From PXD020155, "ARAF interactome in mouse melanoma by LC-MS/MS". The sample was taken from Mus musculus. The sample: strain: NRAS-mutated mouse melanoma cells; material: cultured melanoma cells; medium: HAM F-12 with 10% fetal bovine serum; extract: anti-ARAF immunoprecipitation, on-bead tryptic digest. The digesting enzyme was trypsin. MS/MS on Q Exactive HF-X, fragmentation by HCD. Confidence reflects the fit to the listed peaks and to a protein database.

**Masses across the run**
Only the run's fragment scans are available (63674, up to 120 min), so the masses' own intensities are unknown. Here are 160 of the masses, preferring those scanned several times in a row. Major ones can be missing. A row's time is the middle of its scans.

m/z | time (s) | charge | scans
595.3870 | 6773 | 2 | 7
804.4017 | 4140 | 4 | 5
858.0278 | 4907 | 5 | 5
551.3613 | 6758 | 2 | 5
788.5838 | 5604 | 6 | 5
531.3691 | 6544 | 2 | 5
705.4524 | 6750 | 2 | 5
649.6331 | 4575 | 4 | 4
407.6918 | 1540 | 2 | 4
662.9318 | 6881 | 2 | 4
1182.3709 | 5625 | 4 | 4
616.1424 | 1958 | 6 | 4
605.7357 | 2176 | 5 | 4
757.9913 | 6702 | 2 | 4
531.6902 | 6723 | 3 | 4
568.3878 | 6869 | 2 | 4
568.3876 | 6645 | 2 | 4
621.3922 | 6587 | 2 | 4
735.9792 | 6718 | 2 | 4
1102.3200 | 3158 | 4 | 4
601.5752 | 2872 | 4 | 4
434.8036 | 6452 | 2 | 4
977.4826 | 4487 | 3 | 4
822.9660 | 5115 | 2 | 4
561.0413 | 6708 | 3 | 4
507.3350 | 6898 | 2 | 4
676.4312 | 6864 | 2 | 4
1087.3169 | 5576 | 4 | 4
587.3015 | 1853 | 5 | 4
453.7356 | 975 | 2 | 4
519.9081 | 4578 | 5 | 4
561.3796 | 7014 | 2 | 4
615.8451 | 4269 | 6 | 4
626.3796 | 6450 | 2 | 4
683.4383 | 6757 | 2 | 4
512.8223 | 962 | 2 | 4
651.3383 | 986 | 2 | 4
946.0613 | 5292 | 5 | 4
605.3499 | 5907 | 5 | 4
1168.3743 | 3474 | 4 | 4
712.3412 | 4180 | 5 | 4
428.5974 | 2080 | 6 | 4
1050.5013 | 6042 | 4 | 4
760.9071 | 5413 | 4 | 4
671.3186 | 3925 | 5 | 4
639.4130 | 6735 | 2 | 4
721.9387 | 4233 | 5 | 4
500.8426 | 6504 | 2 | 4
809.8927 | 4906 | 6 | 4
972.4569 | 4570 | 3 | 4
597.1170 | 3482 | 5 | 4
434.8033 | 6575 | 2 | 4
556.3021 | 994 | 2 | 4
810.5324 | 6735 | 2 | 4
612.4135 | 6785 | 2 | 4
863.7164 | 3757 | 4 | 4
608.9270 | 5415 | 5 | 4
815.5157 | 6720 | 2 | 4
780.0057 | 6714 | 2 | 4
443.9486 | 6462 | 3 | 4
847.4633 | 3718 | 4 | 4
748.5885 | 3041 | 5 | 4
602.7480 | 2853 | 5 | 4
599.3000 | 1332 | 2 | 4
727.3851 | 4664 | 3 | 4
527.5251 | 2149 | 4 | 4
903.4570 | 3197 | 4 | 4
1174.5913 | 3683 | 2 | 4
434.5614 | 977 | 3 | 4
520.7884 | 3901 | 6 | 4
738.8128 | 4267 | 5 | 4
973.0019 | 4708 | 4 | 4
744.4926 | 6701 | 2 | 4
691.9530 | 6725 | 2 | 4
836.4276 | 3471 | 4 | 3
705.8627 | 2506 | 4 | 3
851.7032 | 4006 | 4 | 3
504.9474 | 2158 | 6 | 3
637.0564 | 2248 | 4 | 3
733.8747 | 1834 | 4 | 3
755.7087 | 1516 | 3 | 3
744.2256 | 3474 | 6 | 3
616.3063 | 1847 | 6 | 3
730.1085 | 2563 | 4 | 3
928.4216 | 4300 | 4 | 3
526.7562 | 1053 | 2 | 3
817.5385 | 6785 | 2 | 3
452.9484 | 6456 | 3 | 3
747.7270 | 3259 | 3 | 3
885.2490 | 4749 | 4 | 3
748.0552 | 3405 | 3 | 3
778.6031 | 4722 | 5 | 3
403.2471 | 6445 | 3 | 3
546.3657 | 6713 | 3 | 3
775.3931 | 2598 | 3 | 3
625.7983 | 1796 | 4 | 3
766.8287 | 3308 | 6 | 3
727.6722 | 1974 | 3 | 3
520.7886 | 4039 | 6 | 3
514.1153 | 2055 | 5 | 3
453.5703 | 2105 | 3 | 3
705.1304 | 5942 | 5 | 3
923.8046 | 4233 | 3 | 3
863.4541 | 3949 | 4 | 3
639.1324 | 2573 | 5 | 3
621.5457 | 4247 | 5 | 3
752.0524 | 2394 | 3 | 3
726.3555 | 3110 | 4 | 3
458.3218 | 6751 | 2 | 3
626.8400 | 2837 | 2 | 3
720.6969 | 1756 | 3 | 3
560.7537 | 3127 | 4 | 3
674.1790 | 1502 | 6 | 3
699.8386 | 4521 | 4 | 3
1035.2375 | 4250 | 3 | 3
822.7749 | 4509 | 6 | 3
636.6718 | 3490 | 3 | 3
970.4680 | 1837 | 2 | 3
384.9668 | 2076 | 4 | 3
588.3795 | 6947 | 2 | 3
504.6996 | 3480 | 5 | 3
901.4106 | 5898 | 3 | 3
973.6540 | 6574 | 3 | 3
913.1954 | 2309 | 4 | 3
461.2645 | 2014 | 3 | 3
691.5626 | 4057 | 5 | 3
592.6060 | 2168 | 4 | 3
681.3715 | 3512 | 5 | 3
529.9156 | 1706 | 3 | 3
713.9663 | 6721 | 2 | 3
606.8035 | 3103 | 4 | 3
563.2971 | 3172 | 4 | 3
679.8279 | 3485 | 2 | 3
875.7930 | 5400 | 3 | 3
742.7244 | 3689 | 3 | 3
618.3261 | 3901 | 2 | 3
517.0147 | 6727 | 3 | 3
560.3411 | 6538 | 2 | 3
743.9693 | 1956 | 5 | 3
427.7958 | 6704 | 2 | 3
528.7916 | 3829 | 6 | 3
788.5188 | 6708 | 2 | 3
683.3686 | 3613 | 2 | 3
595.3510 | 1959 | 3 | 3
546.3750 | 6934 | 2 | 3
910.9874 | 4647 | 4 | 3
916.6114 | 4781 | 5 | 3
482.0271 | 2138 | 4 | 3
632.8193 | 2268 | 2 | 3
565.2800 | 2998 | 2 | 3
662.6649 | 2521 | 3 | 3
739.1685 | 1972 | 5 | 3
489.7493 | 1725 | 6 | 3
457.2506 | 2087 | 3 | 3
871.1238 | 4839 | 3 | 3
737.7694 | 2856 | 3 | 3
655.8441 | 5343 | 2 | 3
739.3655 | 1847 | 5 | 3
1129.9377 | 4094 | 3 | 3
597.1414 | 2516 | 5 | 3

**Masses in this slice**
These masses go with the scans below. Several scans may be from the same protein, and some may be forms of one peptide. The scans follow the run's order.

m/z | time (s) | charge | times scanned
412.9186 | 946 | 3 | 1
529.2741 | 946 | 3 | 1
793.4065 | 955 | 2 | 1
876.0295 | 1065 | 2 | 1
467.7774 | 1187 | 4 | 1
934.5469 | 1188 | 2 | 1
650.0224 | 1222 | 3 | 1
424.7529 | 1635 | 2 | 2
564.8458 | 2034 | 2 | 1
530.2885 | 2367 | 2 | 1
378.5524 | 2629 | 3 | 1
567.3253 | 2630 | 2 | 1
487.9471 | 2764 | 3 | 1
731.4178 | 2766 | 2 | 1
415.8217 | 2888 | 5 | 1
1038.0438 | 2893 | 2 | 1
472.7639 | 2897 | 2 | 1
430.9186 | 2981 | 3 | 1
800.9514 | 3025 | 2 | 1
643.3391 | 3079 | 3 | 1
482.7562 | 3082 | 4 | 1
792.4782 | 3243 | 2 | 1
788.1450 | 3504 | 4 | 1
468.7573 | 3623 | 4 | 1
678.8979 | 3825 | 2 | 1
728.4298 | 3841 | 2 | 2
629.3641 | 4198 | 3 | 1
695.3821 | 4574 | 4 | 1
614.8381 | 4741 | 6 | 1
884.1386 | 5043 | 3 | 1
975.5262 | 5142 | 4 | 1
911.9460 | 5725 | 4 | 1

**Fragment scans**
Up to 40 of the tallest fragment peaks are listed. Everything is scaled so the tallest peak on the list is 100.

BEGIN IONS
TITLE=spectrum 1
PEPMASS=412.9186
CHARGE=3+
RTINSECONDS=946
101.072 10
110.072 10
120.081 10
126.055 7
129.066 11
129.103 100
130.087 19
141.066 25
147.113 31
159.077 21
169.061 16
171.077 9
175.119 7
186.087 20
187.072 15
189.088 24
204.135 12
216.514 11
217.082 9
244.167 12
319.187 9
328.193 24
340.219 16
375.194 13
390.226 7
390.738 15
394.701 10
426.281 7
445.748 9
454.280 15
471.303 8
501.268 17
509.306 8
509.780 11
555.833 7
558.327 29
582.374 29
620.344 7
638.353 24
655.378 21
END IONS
Rank 1: RPVTKPPAKDK - 0.90
Source protein: HECT domain E3 ubiquitin protein ligase 4 (Hectd4, E9Q2E4)
Annotation:
147.11  y1
558.33  y5
655.38  y6
328.19  y6++
454.28  b4
582.37  b5
340.22  b6++
129.10  y1-H2O
130.09  y1-NH3
638.35  y6-NH3
319.19  y6-H2O++
426.28  a4

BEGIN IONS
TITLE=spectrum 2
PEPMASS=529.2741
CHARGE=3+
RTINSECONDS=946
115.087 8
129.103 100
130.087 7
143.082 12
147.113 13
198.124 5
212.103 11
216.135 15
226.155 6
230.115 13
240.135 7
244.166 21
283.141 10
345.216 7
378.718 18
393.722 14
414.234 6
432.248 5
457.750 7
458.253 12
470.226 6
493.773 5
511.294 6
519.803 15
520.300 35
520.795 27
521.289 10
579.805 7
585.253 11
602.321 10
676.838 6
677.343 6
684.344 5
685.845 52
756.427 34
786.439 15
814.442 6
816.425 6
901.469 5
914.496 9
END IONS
Rank 1: SKPDEKDPEKSPTK - 0.95
Source protein: HECT domain E3 ubiquitin protein ligase 4 (Hectd4, E9Q2E4)
Annotation:
147.11  y1
345.22  y3
432.25  y4
786.44  y7
393.72  y7++
901.47  y8
579.81  y10++
685.85  y12++
216.14  b2
129.10  y1-H2O
130.09  y1-NH3
414.23  y4-H2O
676.84  y12-H2O++
198.12  b2-H2O
470.23  KPDE internal
585.25  PDEKD internal
677.34  y12-H2O++ M+1

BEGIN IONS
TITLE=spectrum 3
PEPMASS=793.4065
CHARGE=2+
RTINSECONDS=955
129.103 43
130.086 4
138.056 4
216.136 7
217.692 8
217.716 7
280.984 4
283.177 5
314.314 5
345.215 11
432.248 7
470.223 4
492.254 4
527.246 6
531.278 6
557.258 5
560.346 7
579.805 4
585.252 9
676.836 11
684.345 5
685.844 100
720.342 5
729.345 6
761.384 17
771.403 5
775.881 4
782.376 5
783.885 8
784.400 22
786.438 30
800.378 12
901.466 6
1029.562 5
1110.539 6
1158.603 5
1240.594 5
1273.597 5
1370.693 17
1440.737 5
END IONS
The same neutral mass as scan 2, at another charge and at about the same time. The peaks in common include scan 2's b2, y3, y4, y7, y8, y10++ and y12++.
Rank 1: SKPDEKDPEKSPTK - 0.99
Source protein: HECT domain E3 ubiquitin protein ligase 4 (Hectd4, E9Q2E4)
Annotation:
345.22  y3
432.25  y4
560.35  y5
786.44  y7
901.47  y8
1029.56  y9
1158.60  y10
579.81  y10++
1370.69  y12
685.84  y12++
216.14  b2
557.26  b5
800.38  b7
129.10  y1-H2O
130.09  y1-NH3
676.84  y12-H2O++
782.38  b7-H2O
784.40  precursor-H2O++
470.22  KPDE internal
585.25  PDEKD internal

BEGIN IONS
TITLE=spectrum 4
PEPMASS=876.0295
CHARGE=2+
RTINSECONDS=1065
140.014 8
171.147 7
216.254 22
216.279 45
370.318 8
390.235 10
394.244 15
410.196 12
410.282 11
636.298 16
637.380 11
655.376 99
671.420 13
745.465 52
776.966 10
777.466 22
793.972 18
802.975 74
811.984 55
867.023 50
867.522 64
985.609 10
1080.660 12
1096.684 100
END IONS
Rank 1: VVSTKRPVTKPPAKDK - 0.90
Source protein: HECT domain E3 ubiquitin protein ligase 4 (Hectd4, E9Q2E4)
Annotation:
390.24  y3
655.38  y6
776.97  y14++
671.42  b6
1096.68  b10
745.47  b14++
802.98  b15++
637.38  b12-NH3++
793.97  b15-H2O++
171.15  a2
867.02  precursor-H2O++
867.52  precursor-NH3++
394.24  KPPA internal

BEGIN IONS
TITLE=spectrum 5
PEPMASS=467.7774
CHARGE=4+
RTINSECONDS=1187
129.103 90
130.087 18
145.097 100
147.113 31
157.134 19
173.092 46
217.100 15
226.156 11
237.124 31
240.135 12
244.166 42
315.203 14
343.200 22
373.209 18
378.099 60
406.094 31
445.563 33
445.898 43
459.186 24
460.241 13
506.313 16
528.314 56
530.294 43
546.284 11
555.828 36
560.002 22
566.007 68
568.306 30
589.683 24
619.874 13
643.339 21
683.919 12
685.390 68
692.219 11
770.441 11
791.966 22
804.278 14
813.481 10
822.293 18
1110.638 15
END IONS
Rank 1: TALSEKKPTVKPKSPEK - 0.98
Source protein: HECT domain E3 ubiquitin protein ligase 4 (Hectd4, E9Q2E4)
Annotation:
147.11  y1
460.24  y4
685.39  y6
343.20  y6++
813.48  y7
1110.64  y10
555.83  y10++
619.87  y11++
683.92  y12++
791.97  y14++
566.01  y15+++
589.68  y16+++
173.09  b2
373.21  b4
528.31  b10++
129.10  y1-H2O
130.09  y1-NH3
145.10  a2
226.16  KP internal

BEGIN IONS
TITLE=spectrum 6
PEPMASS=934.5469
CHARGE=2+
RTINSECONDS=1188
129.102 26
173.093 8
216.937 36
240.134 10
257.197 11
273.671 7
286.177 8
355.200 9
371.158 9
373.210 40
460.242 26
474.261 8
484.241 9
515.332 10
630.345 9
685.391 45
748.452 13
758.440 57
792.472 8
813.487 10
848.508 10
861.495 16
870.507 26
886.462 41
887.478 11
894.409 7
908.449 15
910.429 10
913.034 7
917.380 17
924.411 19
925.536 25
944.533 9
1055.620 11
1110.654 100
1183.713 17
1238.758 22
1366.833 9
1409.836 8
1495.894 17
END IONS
Same neutral mass as scan 5, at another charge and at about the same time. The peaks in common include scan 5's b2, b4, y4, y6, y7 and y10.
Rank 1: TALSEKKPTVKPKSPEK - 0.99
Source protein: HECT domain E3 ubiquitin protein ligase 4 (Hectd4, E9Q2E4)
Annotation:
460.24  y4
685.39  y6
813.49  y7
1110.65  y10
1238.76  y11
1366.83  y12
848.51  y15++
173.09  b2
286.18  b3
373.21  b4
630.35  b6
758.44  b7
1055.62  b10
1183.71  b11
1495.89  b14
748.45  b14++
861.50  b16++
129.10  y1-H2O
355.20  b4-H2O
484.24  b5-H2O
925.54  precursor-H2O++
257.20  KK internal

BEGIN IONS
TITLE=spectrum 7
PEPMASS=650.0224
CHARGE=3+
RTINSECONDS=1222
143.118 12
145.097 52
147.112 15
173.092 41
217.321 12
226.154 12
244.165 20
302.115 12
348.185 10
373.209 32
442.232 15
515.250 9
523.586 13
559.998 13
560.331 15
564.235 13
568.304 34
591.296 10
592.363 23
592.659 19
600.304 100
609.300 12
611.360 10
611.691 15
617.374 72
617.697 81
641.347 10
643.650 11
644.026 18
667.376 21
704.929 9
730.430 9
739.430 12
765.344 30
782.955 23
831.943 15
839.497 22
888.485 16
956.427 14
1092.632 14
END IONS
Against scan 5, the neutral mass is about 79.96 Da heavier. Recurring here: that scan's b2, b4 and y1. Moved by the same mass, divided by the ion's charge: that scan's y6 to 765.34, y14++ to 831.94, y15+++ to 592.66.
Rank 1: TALSEKKPTVKPKS(ph)PEK - 0.98
Source protein: HECT domain E3 ubiquitin protein ligase 4 (Hectd4, E9Q2E4)
Annotation:
147.11  y1
765.34  y6
831.94  y14++
888.49  y15++
592.66  y15+++
173.09  b2
373.21  b4
592.36  b11++
704.93  b13++
442.23  y4-H3PO4
667.38  y6-H3PO4
1092.63  y10-H3PO4
782.96  y14-H3PO4++
839.50  y15-H3PO4++
739.43  b14-H3PO4++
145.10  a2
644.03  precursor-H2O+++
226.15  KP internal

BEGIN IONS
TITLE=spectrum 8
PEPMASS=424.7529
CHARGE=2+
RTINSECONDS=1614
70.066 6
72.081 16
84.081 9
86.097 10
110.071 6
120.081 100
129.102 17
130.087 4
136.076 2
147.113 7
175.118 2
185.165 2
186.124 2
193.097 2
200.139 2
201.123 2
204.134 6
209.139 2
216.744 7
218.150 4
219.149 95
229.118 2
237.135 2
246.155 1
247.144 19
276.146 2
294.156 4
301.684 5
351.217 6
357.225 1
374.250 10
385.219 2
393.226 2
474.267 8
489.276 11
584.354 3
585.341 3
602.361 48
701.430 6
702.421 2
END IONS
Rank 1: FVIDRAK - 0.95
Source protein: HECT domain E3 ubiquitin protein ligase 4 (Hectd4, E9Q2E4)
Annotation:
147.11  y1
218.15  y2
374.25  y3
489.28  y4
602.36  y5
301.68  y5++
701.43  y6
351.22  y6++
247.14  b2
129.10  y1-H2O
130.09  y1-NH3
200.14  y2-H2O
201.12  y2-NH3
357.23  y3-NH3
584.35  y5-H2O
219.15  a2
229.12  ID internal
385.22  IDR internal
72.08  V immonium
84.08  K-NH3 immonium
86.10  L/I immonium
120.08  F immonium

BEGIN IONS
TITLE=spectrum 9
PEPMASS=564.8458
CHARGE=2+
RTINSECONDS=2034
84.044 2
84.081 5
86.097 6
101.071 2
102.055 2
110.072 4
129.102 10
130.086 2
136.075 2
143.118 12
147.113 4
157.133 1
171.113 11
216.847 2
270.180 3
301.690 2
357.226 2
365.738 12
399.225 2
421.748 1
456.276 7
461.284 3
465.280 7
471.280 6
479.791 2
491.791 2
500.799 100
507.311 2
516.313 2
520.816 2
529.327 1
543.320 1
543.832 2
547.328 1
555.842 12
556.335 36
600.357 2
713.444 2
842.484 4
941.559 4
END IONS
Rank 1: AVVEIRSRAK - 0.99
Source protein: HECT domain E3 ubiquitin protein ligase 4 (Hectd4, E9Q2E4)
Annotation:
147.11  y1
461.28  y4
365.74  y6++
479.79  y8++
529.33  y9++
171.11  b2
270.18  b3
399.23  b4
456.28  b8++
491.79  b9++
129.10  y1-H2O
130.09  y1-NH3
357.23  y3-NH3
600.36  y5-NH3
713.44  y6-NH3
842.48  y7-NH3
421.75  y7-NH3++
941.56  y8-NH3
471.28  y8-NH3++
520.82  y9-NH3++
143.12  a2
555.84  precursor-H2O++
556.34  precursor-NH3++
84.04  E-H2O immonium
84.08  K-NH3 immonium
86.10  L/I immonium
102.06  E immonium

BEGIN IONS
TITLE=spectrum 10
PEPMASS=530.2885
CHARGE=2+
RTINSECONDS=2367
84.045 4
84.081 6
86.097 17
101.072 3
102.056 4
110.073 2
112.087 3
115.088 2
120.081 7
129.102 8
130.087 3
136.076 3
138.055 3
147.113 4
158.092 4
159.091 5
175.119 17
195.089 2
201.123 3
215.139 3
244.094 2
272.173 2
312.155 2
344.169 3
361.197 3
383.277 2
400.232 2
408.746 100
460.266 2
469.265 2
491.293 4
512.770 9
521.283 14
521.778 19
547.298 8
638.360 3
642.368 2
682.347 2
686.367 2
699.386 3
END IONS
Rank 1: QDIRSVWR - 0.99
Source protein: HECT domain E3 ubiquitin protein ligase 4 (Hectd4, E9Q2E4)
Annotation:
175.12  y1
361.20  y2
460.27  y3
547.30  y4
408.75  y6++
244.09  b2
699.39  b6
158.09  y1-NH3
344.17  y2-NH3
686.37  y5-NH3
400.23  y6-NH3++
682.35  b6-NH3
101.07  a1
521.28  precursor-H2O++
521.78  precursor-NH3++
84.05  Q-NH3 immonium
86.10  L/I immonium
112.09  R-NH3 immonium
159.09  W immonium

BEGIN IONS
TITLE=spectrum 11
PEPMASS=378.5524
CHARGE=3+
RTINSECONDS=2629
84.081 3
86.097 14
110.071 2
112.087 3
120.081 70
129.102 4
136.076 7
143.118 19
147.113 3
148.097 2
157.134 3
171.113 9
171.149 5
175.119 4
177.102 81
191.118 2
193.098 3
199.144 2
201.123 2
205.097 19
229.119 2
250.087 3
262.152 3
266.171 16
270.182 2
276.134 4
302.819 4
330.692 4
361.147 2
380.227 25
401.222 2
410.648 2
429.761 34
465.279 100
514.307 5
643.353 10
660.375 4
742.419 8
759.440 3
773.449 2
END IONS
Rank 1: GFAVVEIRSR - 0.99
Source protein: HECT domain E3 ubiquitin protein ligase 4 (Hectd4, E9Q2E4)
Annotation:
175.12  y1
262.15  y2
266.17  y4++
660.38  y5
330.69  y5++
759.44  y6
380.23  y6++
429.76  y7++
465.28  y8++
205.10  b2
276.13  b3
401.22  y3-NH3
514.31  y4-NH3
643.35  y5-NH3
742.42  y6-NH3
177.10  a2
143.12  AV-CO internal
171.11  AV internal
171.15  VV-CO internal
199.14  VV internal
201.12  VE-CO internal
229.12  VE internal
270.18  AVV internal
86.10  L/I immonium
112.09  R-NH3 immonium
120.08  F immonium

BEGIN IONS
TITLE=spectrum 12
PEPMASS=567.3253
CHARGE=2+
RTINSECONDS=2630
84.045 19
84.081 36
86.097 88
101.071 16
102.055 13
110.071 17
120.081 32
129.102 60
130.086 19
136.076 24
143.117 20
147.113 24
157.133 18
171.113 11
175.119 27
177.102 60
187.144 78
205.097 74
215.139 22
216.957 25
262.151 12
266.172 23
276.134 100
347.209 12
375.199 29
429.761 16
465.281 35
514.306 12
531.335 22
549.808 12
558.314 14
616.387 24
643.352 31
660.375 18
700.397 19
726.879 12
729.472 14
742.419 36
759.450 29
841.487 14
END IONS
Same neutral mass as scan 11, in a different charge state and at about the same time. Recurring here: that scan's b2, b3, y1, y2, y5, y6, y7++ and y8++.
Rank 1: GFAVVEIRSR - 0.99
Source protein: HECT domain E3 ubiquitin protein ligase 4 (Hectd4, E9Q2E4)
Annotation:
175.12  y1
262.15  y2
531.34  y4
660.38  y5
759.45  y6
429.76  y7++
465.28  y8++
205.10  b2
276.13  b3
375.20  b4
514.31  y4-NH3
643.35  y5-NH3
742.42  y6-NH3
841.49  y7-NH3
177.10  a2
347.21  a4
558.31  precursor-H2O++
143.12  AV-CO internal
171.11  AV internal
84.05  E-H2O immonium
86.10  L/I immonium
102.06  E immonium
120.08  F immonium

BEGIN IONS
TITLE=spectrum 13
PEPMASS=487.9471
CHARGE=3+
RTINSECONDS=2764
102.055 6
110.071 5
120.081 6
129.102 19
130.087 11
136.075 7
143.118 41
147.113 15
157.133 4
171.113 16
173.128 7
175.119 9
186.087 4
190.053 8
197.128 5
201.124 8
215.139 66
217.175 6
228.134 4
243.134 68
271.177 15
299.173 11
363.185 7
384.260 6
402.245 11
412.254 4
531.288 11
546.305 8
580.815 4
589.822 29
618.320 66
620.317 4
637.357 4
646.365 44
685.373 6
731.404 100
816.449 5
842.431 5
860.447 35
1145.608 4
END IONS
Rank 1: AVLSSLSRTALSEK - 0.90
Source protein: HECT domain E3 ubiquitin protein ligase 4 (Hectd4, E9Q2E4)
Annotation:
147.11  y1
363.19  y3
546.31  y10++
589.82  y11++
646.37  y12++
171.11  b2
129.10  y1-H2O
130.09  y1-NH3
580.82  y11-H2O++
637.36  y12-H2O++
143.12  a2
102.06  E immonium
Probable second peptide in the scan: IEISELNR [z=2] - y1 175.12, b2 243.13, y3 402.25, y4 531.29, y5 618.32, b6 685.37, y6 731.40, y7 860.45

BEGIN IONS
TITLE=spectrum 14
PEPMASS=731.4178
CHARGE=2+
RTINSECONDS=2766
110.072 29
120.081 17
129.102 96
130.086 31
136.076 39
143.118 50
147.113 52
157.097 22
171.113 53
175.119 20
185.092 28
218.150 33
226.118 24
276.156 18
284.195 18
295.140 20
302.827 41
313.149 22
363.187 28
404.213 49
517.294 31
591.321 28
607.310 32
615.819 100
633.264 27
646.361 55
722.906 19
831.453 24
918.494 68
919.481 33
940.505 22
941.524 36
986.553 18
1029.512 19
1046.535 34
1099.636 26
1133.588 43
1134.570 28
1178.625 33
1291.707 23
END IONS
Same neutral mass as scan 13, at another charge and at about the same time. Recurring here: scan 13's b2, y1, y3 and y12++.
Rank 1: AVLSSLSRTALSEK - 0.90
Source protein: HECT domain E3 ubiquitin protein ligase 4 (Hectd4, E9Q2E4)
Annotation:
147.11  y1
276.16  y2
363.19  y3
1178.63  y11
1291.71  y12
646.36  y12++
171.11  b2
284.20  b3
986.55  b10
1099.64  b11
129.10  y1-H2O
130.09  y1-NH3
143.12  a2
722.91  precursor-NH3++
Probable second peptide in the scan: DDPSQSTNVLGEAK [z=2] - y2 218.15, y4 404.21, y5 517.29, y8 831.45, y10 1046.54

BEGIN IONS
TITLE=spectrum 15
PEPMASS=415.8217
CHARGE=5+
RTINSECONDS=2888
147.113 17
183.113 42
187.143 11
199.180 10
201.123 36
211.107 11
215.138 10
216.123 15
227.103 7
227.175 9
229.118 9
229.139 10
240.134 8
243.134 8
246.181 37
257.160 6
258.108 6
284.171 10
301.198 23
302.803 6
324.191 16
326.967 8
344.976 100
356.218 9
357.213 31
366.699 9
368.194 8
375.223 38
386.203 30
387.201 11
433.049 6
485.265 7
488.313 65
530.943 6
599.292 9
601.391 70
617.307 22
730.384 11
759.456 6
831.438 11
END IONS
Rank 1: KQEVPEEKYLTLEGFHK - 0.99
Source protein: HECT domain E3 ubiquitin protein ligase 4 (Hectd4, E9Q2E4)
Annotation:
147.11  y1
284.17  y2
216.12  y3++
617.31  y5
730.38  y6
831.44  y7
530.94  y13+++
257.16  b2
386.20  b3
485.27  b4
599.29  y5-H2O
240.13  b2-NH3
368.19  b3-H2O

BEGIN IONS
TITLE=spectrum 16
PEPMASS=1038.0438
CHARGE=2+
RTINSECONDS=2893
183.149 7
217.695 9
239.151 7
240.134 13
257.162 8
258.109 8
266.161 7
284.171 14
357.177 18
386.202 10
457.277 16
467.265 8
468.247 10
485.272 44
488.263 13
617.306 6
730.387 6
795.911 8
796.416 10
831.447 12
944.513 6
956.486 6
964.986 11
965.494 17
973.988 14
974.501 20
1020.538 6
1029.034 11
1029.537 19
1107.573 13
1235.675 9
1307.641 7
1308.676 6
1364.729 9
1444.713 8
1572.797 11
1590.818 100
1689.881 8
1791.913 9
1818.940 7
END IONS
Same neutral mass as scan 15, at another charge and at about the same time. Recurring here: scan 15's b2, b3, b4, y2, y5, y6 and y7.
Rank 1: KQEVPEEKYLTLEGFHK - 0.99
Source protein: HECT domain E3 ubiquitin protein ligase 4 (Hectd4, E9Q2E4)
Annotation:
284.17  y2
488.26  y4
617.31  y5
730.39  y6
831.45  y7
944.51  y8
1107.57  y9
1235.68  y10
1364.73  y11
1590.82  y13
795.91  y13++
1689.88  y14
1818.94  y15
973.99  y16++
257.16  b2
386.20  b3
485.27  b4
1791.91  b15
964.99  b16++
266.16  y2-H2O
1572.80  y13-H2O
965.49  y16-NH3++
239.15  b2-H2O
240.13  b2-NH3
467.27  b4-H2O
468.25  b4-NH3
956.49  b16-NH3++
457.28  a4
1029.03  precursor-H2O++
1029.54  precursor-NH3++
258.11  QE internal
357.18  QEV internal
796.42  y13++ M+1

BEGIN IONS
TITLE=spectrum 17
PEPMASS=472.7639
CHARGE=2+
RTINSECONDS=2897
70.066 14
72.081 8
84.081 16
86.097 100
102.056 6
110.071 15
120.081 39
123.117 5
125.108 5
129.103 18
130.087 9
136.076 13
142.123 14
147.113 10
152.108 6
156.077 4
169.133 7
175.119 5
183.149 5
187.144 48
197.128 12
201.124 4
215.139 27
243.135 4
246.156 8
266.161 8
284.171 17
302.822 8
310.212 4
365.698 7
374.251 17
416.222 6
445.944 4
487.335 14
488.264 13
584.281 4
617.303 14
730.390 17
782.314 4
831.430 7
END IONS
Against scan 15, this peptide measures about 1130.56 Da lighter. Shared peaks include that scan's y1, y2, y5, y6 and y7.
Rank 1: LTLEGFHK - 0.99
Source protein: HECT domain E3 ubiquitin protein ligase 4 (Hectd4, E9Q2E4)
Annotation:
147.11  y1
284.17  y2
488.26  y4
617.30  y5
730.39  y6
365.70  y6++
831.43  y7
416.22  y7++
215.14  b2
129.10  y1-H2O
130.09  y1-NH3
266.16  y2-H2O
197.13  b2-H2O
310.21  b3-H2O
187.14  a2
243.14  LE internal
84.08  K-NH3 immonium
86.10  L/I immonium
102.06  E immonium
110.07  H immonium
120.08  F immonium

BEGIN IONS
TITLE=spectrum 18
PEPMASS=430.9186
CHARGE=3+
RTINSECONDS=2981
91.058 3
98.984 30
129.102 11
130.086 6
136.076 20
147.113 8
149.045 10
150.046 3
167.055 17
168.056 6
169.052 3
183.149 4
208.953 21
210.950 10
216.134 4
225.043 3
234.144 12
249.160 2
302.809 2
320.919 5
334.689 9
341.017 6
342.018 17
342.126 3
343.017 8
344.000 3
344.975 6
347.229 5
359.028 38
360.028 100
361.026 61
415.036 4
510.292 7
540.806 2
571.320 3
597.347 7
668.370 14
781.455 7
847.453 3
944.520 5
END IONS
Rank 1: PIRVSDIYLSK - 0.99
Source protein: HECT domain E3 ubiquitin protein ligase 4 (Hectd4, E9Q2E4)
Annotation:
147.11  y1
234.14  y2
347.23  y3
510.29  y4
540.81  y9++
597.35  y10++
668.37  b6
334.69  b6++
781.46  b7
944.52  b8
129.10  y1-H2O
130.09  y1-NH3
216.13  y2-H2O
183.15  a2
136.08  Y immonium

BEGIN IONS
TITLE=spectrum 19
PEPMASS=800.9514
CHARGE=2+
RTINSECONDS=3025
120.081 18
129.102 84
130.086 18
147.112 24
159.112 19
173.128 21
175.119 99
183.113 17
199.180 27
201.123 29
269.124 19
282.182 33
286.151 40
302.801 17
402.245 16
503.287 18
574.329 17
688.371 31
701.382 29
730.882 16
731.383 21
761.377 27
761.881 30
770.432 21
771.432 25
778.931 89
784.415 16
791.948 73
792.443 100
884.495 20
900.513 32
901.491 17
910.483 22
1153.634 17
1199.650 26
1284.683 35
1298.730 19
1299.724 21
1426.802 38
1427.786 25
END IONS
Rank 1: VTVMNRVLNATVQR - 0.99
Source protein: HECT domain E3 ubiquitin protein ligase 4 (Hectd4, E9Q2E4)
Annotation:
175.12  y1
402.25  y3
503.29  y4
574.33  y5
688.37  y6
900.51  y8
201.12  b2
701.38  b6
1199.65  b11
1298.73  b12
1426.80  b13
286.15  y2-NH3
1153.63  y10-NH3
1284.68  y11-NH3
183.11  b2-H2O
282.18  b3-H2O
173.13  a2
791.95  precursor-H2O++
792.44  precursor-NH3++
1299.72  b12 M+1

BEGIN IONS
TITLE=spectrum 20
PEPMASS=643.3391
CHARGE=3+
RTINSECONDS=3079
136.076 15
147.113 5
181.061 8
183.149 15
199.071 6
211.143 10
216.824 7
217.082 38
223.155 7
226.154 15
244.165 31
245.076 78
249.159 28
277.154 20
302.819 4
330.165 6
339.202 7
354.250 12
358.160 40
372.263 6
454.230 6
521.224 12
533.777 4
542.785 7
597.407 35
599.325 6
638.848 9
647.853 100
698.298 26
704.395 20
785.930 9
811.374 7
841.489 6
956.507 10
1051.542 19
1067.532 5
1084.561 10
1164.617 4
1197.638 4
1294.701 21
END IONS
Rank 1: DEIYIPLQDEDPKKPK - 0.99
Source protein: HECT domain E3 ubiquitin protein ligase 4 (Hectd4, E9Q2E4)
Annotation:
147.11  y1
244.17  y2
372.26  y3
597.41  y5
956.51  y8
1084.56  y9
542.79  y9++
1197.64  y10
599.33  y10++
1294.70  y11
647.85  y11++
704.40  y12++
785.93  y13++
245.08  b2
358.16  b3
521.22  b4
226.15  y2-H2O
354.25  y3-H2O
1067.53  y9-NH3
533.78  y9-H2O++
638.85  y11-H2O++
217.08  a2
330.17  a3
183.15  IP-CO internal
211.14  IP internal
249.16  IY-CO internal
277.15  IY internal
339.20  PLQ internal
454.23  PLQD internal
698.30  PLQDED internal
136.08  Y immonium

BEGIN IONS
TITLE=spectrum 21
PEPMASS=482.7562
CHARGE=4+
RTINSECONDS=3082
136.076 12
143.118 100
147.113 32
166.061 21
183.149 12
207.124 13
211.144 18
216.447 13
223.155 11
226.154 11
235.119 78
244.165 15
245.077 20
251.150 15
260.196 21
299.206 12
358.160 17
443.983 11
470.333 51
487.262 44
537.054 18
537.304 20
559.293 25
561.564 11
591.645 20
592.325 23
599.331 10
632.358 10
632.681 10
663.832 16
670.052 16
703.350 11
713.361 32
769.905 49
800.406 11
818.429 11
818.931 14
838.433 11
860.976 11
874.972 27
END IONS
The same neutral mass as scan 20, at another charge and at about the same time. The peaks in common include that scan's b2, b3, y1, y2 and y10++.
Rank 1: DEIYIPLQDEDPKKPK - 0.90
Source protein: HECT domain E3 ubiquitin protein ligase 4 (Hectd4, E9Q2E4)
Annotation:
147.11  y1
244.17  y2
299.21  y5++
599.33  y10++
245.08  b2
358.16  b3
226.15  y2-H2O
136.08  Y immonium

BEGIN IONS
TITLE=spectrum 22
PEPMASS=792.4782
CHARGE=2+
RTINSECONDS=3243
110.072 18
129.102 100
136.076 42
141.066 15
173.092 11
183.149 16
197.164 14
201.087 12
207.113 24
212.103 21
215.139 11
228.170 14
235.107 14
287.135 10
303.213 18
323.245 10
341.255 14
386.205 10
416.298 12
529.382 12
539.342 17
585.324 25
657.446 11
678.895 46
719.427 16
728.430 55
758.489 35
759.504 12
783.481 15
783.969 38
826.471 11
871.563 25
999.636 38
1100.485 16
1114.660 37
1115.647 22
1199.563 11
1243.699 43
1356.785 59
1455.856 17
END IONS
Rank 1: KVLEDQLTQILRK - 0.99
Source protein: HECT domain E3 ubiquitin protein ligase 4 (Hectd4, E9Q2E4)
Annotation:
303.21  y2
416.30  y3
529.38  y4
657.45  y5
758.49  y6
999.64  y8
1114.66  y9
1243.70  y10
1356.79  y11
678.90  y11++
1455.86  y12
728.43  y12++
228.17  b2
341.26  b3
585.32  b5
826.47  b7
719.43  b12++
129.10  y1-H2O
323.25  b3-H2O
783.97  precursor-NH3++
215.14  LT internal

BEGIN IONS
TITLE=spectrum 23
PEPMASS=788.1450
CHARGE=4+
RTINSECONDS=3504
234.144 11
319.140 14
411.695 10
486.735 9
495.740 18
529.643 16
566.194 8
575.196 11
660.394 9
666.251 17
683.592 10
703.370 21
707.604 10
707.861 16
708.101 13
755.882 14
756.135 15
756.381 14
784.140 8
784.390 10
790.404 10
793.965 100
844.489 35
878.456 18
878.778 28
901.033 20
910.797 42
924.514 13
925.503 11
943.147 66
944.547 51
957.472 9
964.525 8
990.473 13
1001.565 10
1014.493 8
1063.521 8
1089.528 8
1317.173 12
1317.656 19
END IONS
Rank 1: SC(gsh)AHSEQTLSLTPAKPIRVSDIYLSK - 0.35
Source protein: HECT domain E3 ubiquitin protein ligase 4 (Hectd4, E9Q2E4), if the peptide is right
Annotation:
234.14  y2
793.97  y14++
529.64  y14+++
844.49  y15++
901.03  y16++
944.55  y17++
575.20  b8++
566.19  b8-H2O++
666.25  b10-H2O++

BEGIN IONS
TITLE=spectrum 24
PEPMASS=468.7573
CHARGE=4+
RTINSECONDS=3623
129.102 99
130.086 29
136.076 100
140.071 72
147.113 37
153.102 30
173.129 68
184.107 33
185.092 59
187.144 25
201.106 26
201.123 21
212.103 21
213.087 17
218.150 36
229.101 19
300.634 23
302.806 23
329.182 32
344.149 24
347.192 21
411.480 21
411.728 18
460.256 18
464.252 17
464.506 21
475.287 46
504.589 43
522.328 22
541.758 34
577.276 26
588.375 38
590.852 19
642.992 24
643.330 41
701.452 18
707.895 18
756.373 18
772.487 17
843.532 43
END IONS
Rank 1: QTPMYAHSIAALLKEAK - 0.99
Source protein: HECT domain E3 ubiquitin protein ligase 4 (Hectd4, E9Q2E4)
Annotation:
147.11  y1
218.15  y2
347.19  y3
475.29  y4
588.38  y5
701.45  y6
772.49  y7
843.53  y8
522.33  y10++
590.85  y11++
707.90  y13++
411.48  y15++++
129.10  y1-H2O
130.09  y1-NH3
201.12  y2-NH3
329.18  y3-H2O
212.10  b2-H2O
213.09  b2-NH3
541.76  b10-H2O++
577.28  b11-H2O++
464.25  precursor-H2O++++
464.51  precursor-NH3++++
201.11  PM-CO internal
229.10  PM internal
136.08  Y immonium
411.73  y15++++ M+1

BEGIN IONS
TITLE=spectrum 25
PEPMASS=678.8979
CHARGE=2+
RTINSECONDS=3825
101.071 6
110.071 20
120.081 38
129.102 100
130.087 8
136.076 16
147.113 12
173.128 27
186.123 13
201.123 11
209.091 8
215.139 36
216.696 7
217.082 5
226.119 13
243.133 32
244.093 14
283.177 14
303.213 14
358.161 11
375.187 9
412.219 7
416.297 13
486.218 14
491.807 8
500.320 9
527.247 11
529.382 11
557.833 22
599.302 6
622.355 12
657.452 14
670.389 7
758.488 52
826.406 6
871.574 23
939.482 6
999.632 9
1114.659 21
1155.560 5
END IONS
Compared with scan 22, this peptide measures about 227.16 Da lighter. The peaks in common include scan 22's y2, y3, y4, y6, y8 and y9. Moved by the same mass: that scan's b5 to 358.16 (b3 here), b7 to 599.30 (b5 here).
Rank 1: LEDQLTQILRK - 0.99
Source protein: HECT domain E3 ubiquitin protein ligase 4 (Hectd4, E9Q2E4)
Annotation:
147.11  y1
303.21  y2
416.30  y3
529.38  y4
758.49  y6
871.57  y7
999.63  y8
500.32  y8++
1114.66  y9
557.83  y9++
622.36  y10++
243.13  b2
358.16  b3
486.22  b4
599.30  b5
129.10  y1-H2O
130.09  y1-NH3
491.81  y8-NH3++
215.14  a2
670.39  precursor-NH3++
244.09  DQ internal
101.07  Q immonium

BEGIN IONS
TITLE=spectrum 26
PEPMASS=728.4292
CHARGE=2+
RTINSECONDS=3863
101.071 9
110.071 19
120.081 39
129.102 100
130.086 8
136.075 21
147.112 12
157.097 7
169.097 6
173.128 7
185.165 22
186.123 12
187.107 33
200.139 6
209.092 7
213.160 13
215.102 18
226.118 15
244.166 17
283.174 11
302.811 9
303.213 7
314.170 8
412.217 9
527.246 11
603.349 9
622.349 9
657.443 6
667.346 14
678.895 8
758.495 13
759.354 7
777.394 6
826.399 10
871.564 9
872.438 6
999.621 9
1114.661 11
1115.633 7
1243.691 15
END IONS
Against scan 25, the neutral mass is about 99.06 Da heavier. The peaks in common include scan 25's y1, y2, y6, y7, y8, y9 and y10++.
Rank 1: VLEDQLTQILRK - 0.99
Source protein: HECT domain E3 ubiquitin protein ligase 4 (Hectd4, E9Q2E4)
Annotation:
147.11  y1
303.21  y2
657.44  y5
758.50  y6
871.56  y7
999.62  y8
1114.66  y9
1243.69  y10
622.35  y10++
678.90  y11++
213.16  b2
129.10  y1-H2O
130.09  y1-NH3
185.17  a2
101.07  Q immonium

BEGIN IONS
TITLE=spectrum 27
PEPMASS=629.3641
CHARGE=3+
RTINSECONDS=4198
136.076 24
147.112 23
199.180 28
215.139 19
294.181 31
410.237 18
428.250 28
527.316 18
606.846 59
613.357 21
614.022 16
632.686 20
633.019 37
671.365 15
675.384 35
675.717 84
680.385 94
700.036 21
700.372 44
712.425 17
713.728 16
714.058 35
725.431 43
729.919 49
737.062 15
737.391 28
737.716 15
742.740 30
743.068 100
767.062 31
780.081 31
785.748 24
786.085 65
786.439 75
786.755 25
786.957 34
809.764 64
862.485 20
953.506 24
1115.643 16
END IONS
Rank 1: GEKLVPGAREVLTEIFK - 0.90
Source protein: HECT domain E3 ubiquitin protein ligase 4 (Hectd4, E9Q2E4)
Annotation:
147.11  y1
294.18  y2
680.39  y12++
729.92  y13++
428.25  b4
527.32  b5
410.24  b4-H2O

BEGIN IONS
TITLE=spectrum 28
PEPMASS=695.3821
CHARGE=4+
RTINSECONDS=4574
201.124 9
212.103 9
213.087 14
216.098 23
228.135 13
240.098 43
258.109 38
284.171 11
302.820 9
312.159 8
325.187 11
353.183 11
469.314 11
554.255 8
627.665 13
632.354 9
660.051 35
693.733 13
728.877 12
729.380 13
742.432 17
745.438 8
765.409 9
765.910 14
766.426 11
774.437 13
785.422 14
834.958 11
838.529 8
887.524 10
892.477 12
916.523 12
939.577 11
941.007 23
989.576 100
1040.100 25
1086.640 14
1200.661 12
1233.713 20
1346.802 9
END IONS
Rank 1: EQINSQTPGNLLHLFFTNVRPPKK - 0.90
Source protein: HECT domain E3 ubiquitin protein ligase 4 (Hectd4, E9Q2E4)
Annotation:
469.31  y4
838.53  y7
939.58  y8
1086.64  y9
1233.71  y10
1346.80  y11
742.43  y12++
989.58  y17++
660.05  y17+++
1040.10  y18++
693.73  y18+++
258.11  b2
240.10  b2-H2O
353.18  b3-H2O
554.26  b5-H2O
216.10  SQ internal
228.14  IN internal
632.35  PGNLLH internal

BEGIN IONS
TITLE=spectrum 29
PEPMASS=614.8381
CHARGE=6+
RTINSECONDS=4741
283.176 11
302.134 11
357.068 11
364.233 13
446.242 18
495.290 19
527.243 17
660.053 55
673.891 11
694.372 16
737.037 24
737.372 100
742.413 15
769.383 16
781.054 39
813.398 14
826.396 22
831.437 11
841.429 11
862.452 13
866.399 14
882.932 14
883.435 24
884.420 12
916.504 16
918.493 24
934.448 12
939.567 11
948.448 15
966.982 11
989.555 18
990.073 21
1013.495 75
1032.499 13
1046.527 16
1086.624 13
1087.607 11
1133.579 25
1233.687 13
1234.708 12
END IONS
Relative to scan 28, this peptide measures about 905.49 Da heavier. The peaks in common include scan 28's y8, y9, y10, y17++ and y17+++.
Rank 1: VSDIYLSKEQINSQTPGNLLHLFFTNVRPPKK - 0.60
Source protein: HECT domain E3 ubiquitin protein ligase 4 (Hectd4, E9Q2E4), if the peptide is right
Annotation:
939.57  y8
1086.62  y9
1233.69  y10
673.89  y11++
742.41  y12++
495.29  y12+++
989.56  y17++
660.05  y17+++
302.13  b3

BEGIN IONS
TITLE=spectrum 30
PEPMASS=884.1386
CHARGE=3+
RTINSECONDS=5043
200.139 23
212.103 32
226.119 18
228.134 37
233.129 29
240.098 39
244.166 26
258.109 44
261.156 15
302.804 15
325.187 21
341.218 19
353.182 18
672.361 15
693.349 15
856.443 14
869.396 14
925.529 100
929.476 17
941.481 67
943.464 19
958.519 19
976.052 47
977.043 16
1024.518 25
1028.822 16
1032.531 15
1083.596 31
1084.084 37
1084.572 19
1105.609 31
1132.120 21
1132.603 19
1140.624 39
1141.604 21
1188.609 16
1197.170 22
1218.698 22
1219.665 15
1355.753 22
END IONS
Relative to scan 28, the neutral mass is about 128.11 Da lighter. Recurring here: scan 28's b2. Shifted by that mass, divided by the ion's charge: that scan's y4 to 341.22 (y3 here), y10 to 1105.61 (y9 here), y11 to 1218.70 (y10 here), y17++ to 925.53 (y16++ here), y18++ to 976.05 (y17++ here).
Rank 1: EQINSQTPGNLLHLFFTNVRPPK - 0.90
Source protein: HECT domain E3 ubiquitin protein ligase 4 (Hectd4, E9Q2E4)
Annotation:
244.17  y2
341.22  y3
1105.61  y9
1218.70  y10
1355.75  y11
925.53  y16++
976.05  y17++
1083.60  y19++
1140.62  y20++
1197.17  y21++
258.11  b2
240.10  b2-H2O
353.18  b3-H2O
200.14  IN-CO internal
228.13  IN internal

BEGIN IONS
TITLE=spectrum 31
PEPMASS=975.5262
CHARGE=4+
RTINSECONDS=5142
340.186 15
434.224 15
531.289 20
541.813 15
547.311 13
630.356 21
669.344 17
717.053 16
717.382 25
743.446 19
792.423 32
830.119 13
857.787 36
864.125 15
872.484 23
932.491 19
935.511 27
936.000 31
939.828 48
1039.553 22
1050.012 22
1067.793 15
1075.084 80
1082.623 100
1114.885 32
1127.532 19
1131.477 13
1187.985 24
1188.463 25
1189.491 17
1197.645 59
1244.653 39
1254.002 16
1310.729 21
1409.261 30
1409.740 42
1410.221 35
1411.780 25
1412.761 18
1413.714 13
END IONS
Rank 1: VTVMNRVLNATVQRTADHAAPEITLDPLEIVGGEIR - 0.90
Source protein: HECT domain E3 ubiquitin protein ligase 4 (Hectd4, E9Q2E4)
Annotation:
531.29  y5
630.36  y6
743.45  y7
872.48  y8
1082.62  y10
541.81  y10++
1197.65  y11
1310.73  y12
1411.78  y13
935.51  b17++
1039.55  b19++
1075.08  b20++
717.05  b20+++
792.42  b22+++
1244.65  b23++
830.12  b23+++
1409.26  b26++
939.83  b26+++
1409.74  b13-NH3
340.19  PEI internal
669.34  PEITLD internal
717.38  b20+++ M+1

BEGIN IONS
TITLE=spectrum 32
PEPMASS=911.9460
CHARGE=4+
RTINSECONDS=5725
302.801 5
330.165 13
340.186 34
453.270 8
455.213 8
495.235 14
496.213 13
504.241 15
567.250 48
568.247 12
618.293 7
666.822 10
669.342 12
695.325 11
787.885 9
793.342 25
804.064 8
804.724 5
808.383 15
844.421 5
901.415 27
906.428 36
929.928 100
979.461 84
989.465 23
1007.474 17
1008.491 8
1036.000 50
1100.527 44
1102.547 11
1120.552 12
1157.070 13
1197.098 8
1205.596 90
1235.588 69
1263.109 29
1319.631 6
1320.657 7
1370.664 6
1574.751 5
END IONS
Rank 1: TADHAAPEITLDPLEIVGGEIRASENSYFCQAAR - 0.90
Source protein: HECT domain E3 ubiquitin protein ligase 4 (Hectd4, E9Q2E4)
Annotation:
695.33  y6
808.38  y14++
901.42  y16++
929.93  y17++
979.46  y18++
1036.00  y19++
1100.53  y20++
1157.07  y21++
1205.60  y22++
804.06  y22+++
1263.11  y23++
1319.63  y24++
496.21  b5
567.25  b6
793.34  b8
906.43  b9
1007.47  b10
504.24  b10++
1120.55  b11
1235.59  b12
618.29  b12++
666.82  b13++
1574.75  b15
787.89  b15++
844.42  b16++
989.47  b10-H2O
495.24  b10-H2O++
1102.55  b11-H2O
330.17  TLD internal
340.19  PEI internal
453.27  PLEI internal
455.21  DPLE internal
669.34  PEITLD internal

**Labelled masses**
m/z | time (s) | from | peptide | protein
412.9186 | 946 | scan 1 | RPVTKPPAKDK | Hectd4
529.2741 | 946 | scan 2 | SKPDEKDPEKSPTK | Hectd4
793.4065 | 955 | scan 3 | SKPDEKDPEKSPTK | Hectd4
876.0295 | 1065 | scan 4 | VVSTKRPVTKPPAKDK | Hectd4
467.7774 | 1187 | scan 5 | TALSEKKPTVKPKSPEK | Hectd4
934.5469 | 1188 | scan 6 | TALSEKKPTVKPKSPEK | Hectd4
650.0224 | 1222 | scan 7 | TALSEKKPTVKPKS(ph)PEK | Hectd4
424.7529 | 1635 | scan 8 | FVIDRAK | Hectd4
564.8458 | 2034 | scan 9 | AVVEIRSRAK | Hectd4
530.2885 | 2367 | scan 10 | QDIRSVWR | Hectd4
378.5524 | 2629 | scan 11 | GFAVVEIRSR | Hectd4
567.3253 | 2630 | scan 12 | GFAVVEIRSR | Hectd4
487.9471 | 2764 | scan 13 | AVLSSLSRTALSEK | Hectd4
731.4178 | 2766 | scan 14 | AVLSSLSRTALSEK | Hectd4
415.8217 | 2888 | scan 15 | KQEVPEEKYLTLEGFHK | Hectd4
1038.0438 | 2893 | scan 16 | KQEVPEEKYLTLEGFHK | Hectd4
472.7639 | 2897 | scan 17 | LTLEGFHK | Hectd4
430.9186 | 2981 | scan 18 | PIRVSDIYLSK | Hectd4
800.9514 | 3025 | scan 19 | VTVMNRVLNATVQR | Hectd4
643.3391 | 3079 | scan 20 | DEIYIPLQDEDPKKPK | Hectd4
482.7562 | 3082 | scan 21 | DEIYIPLQDEDPKKPK | Hectd4
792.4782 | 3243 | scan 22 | KVLEDQLTQILRK | Hectd4
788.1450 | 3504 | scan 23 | SC(gsh)AHSEQTLSLTPAKPIRVSDIYLSK (only a guess) | Hectd4, if the peptide is right
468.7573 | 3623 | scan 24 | QTPMYAHSIAALLKEAK | Hectd4
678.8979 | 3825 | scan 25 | LEDQLTQILRK | Hectd4
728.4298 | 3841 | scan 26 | VLEDQLTQILRK | Hectd4
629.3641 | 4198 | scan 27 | GEKLVPGAREVLTEIFK | Hectd4
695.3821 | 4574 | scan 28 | EQINSQTPGNLLHLFFTNVRPPKK | Hectd4
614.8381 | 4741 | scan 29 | VSDIYLSKEQINSQTPGNLLHLFFTNVRPPKK (uncertain) | Hectd4, if the peptide is right
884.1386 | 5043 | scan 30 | EQINSQTPGNLLHLFFTNVRPPK | Hectd4
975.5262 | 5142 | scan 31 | VTVMNRVLNATVQRTADHAAPEITLDPLEIVGGEIR | Hectd4
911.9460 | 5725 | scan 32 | TADHAAPEITLDPLEIVGGEIRASENSYFCQAAR | Hectd4

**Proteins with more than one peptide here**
- Scans 1, 2, 3, 4, 5, 6, 7, 8, 9, 10, 11, 12, 13, 14, 15, 16, 17, 18, 19, 20, 21, 22, 24, 25, 26, 27, 28, 30, 31 and 32: 23 peptides of HECT domain E3 ubiquitin protein ligase 4 (Hectd4, E9Q2E4). These scans cover residues 3431-3446, 3589-3600, 3664-3680, 3696-3742, 3767-3853, 3962-3978 and 3987-4034 of its 4418 residues. Scans 23 and 29 may belong here too.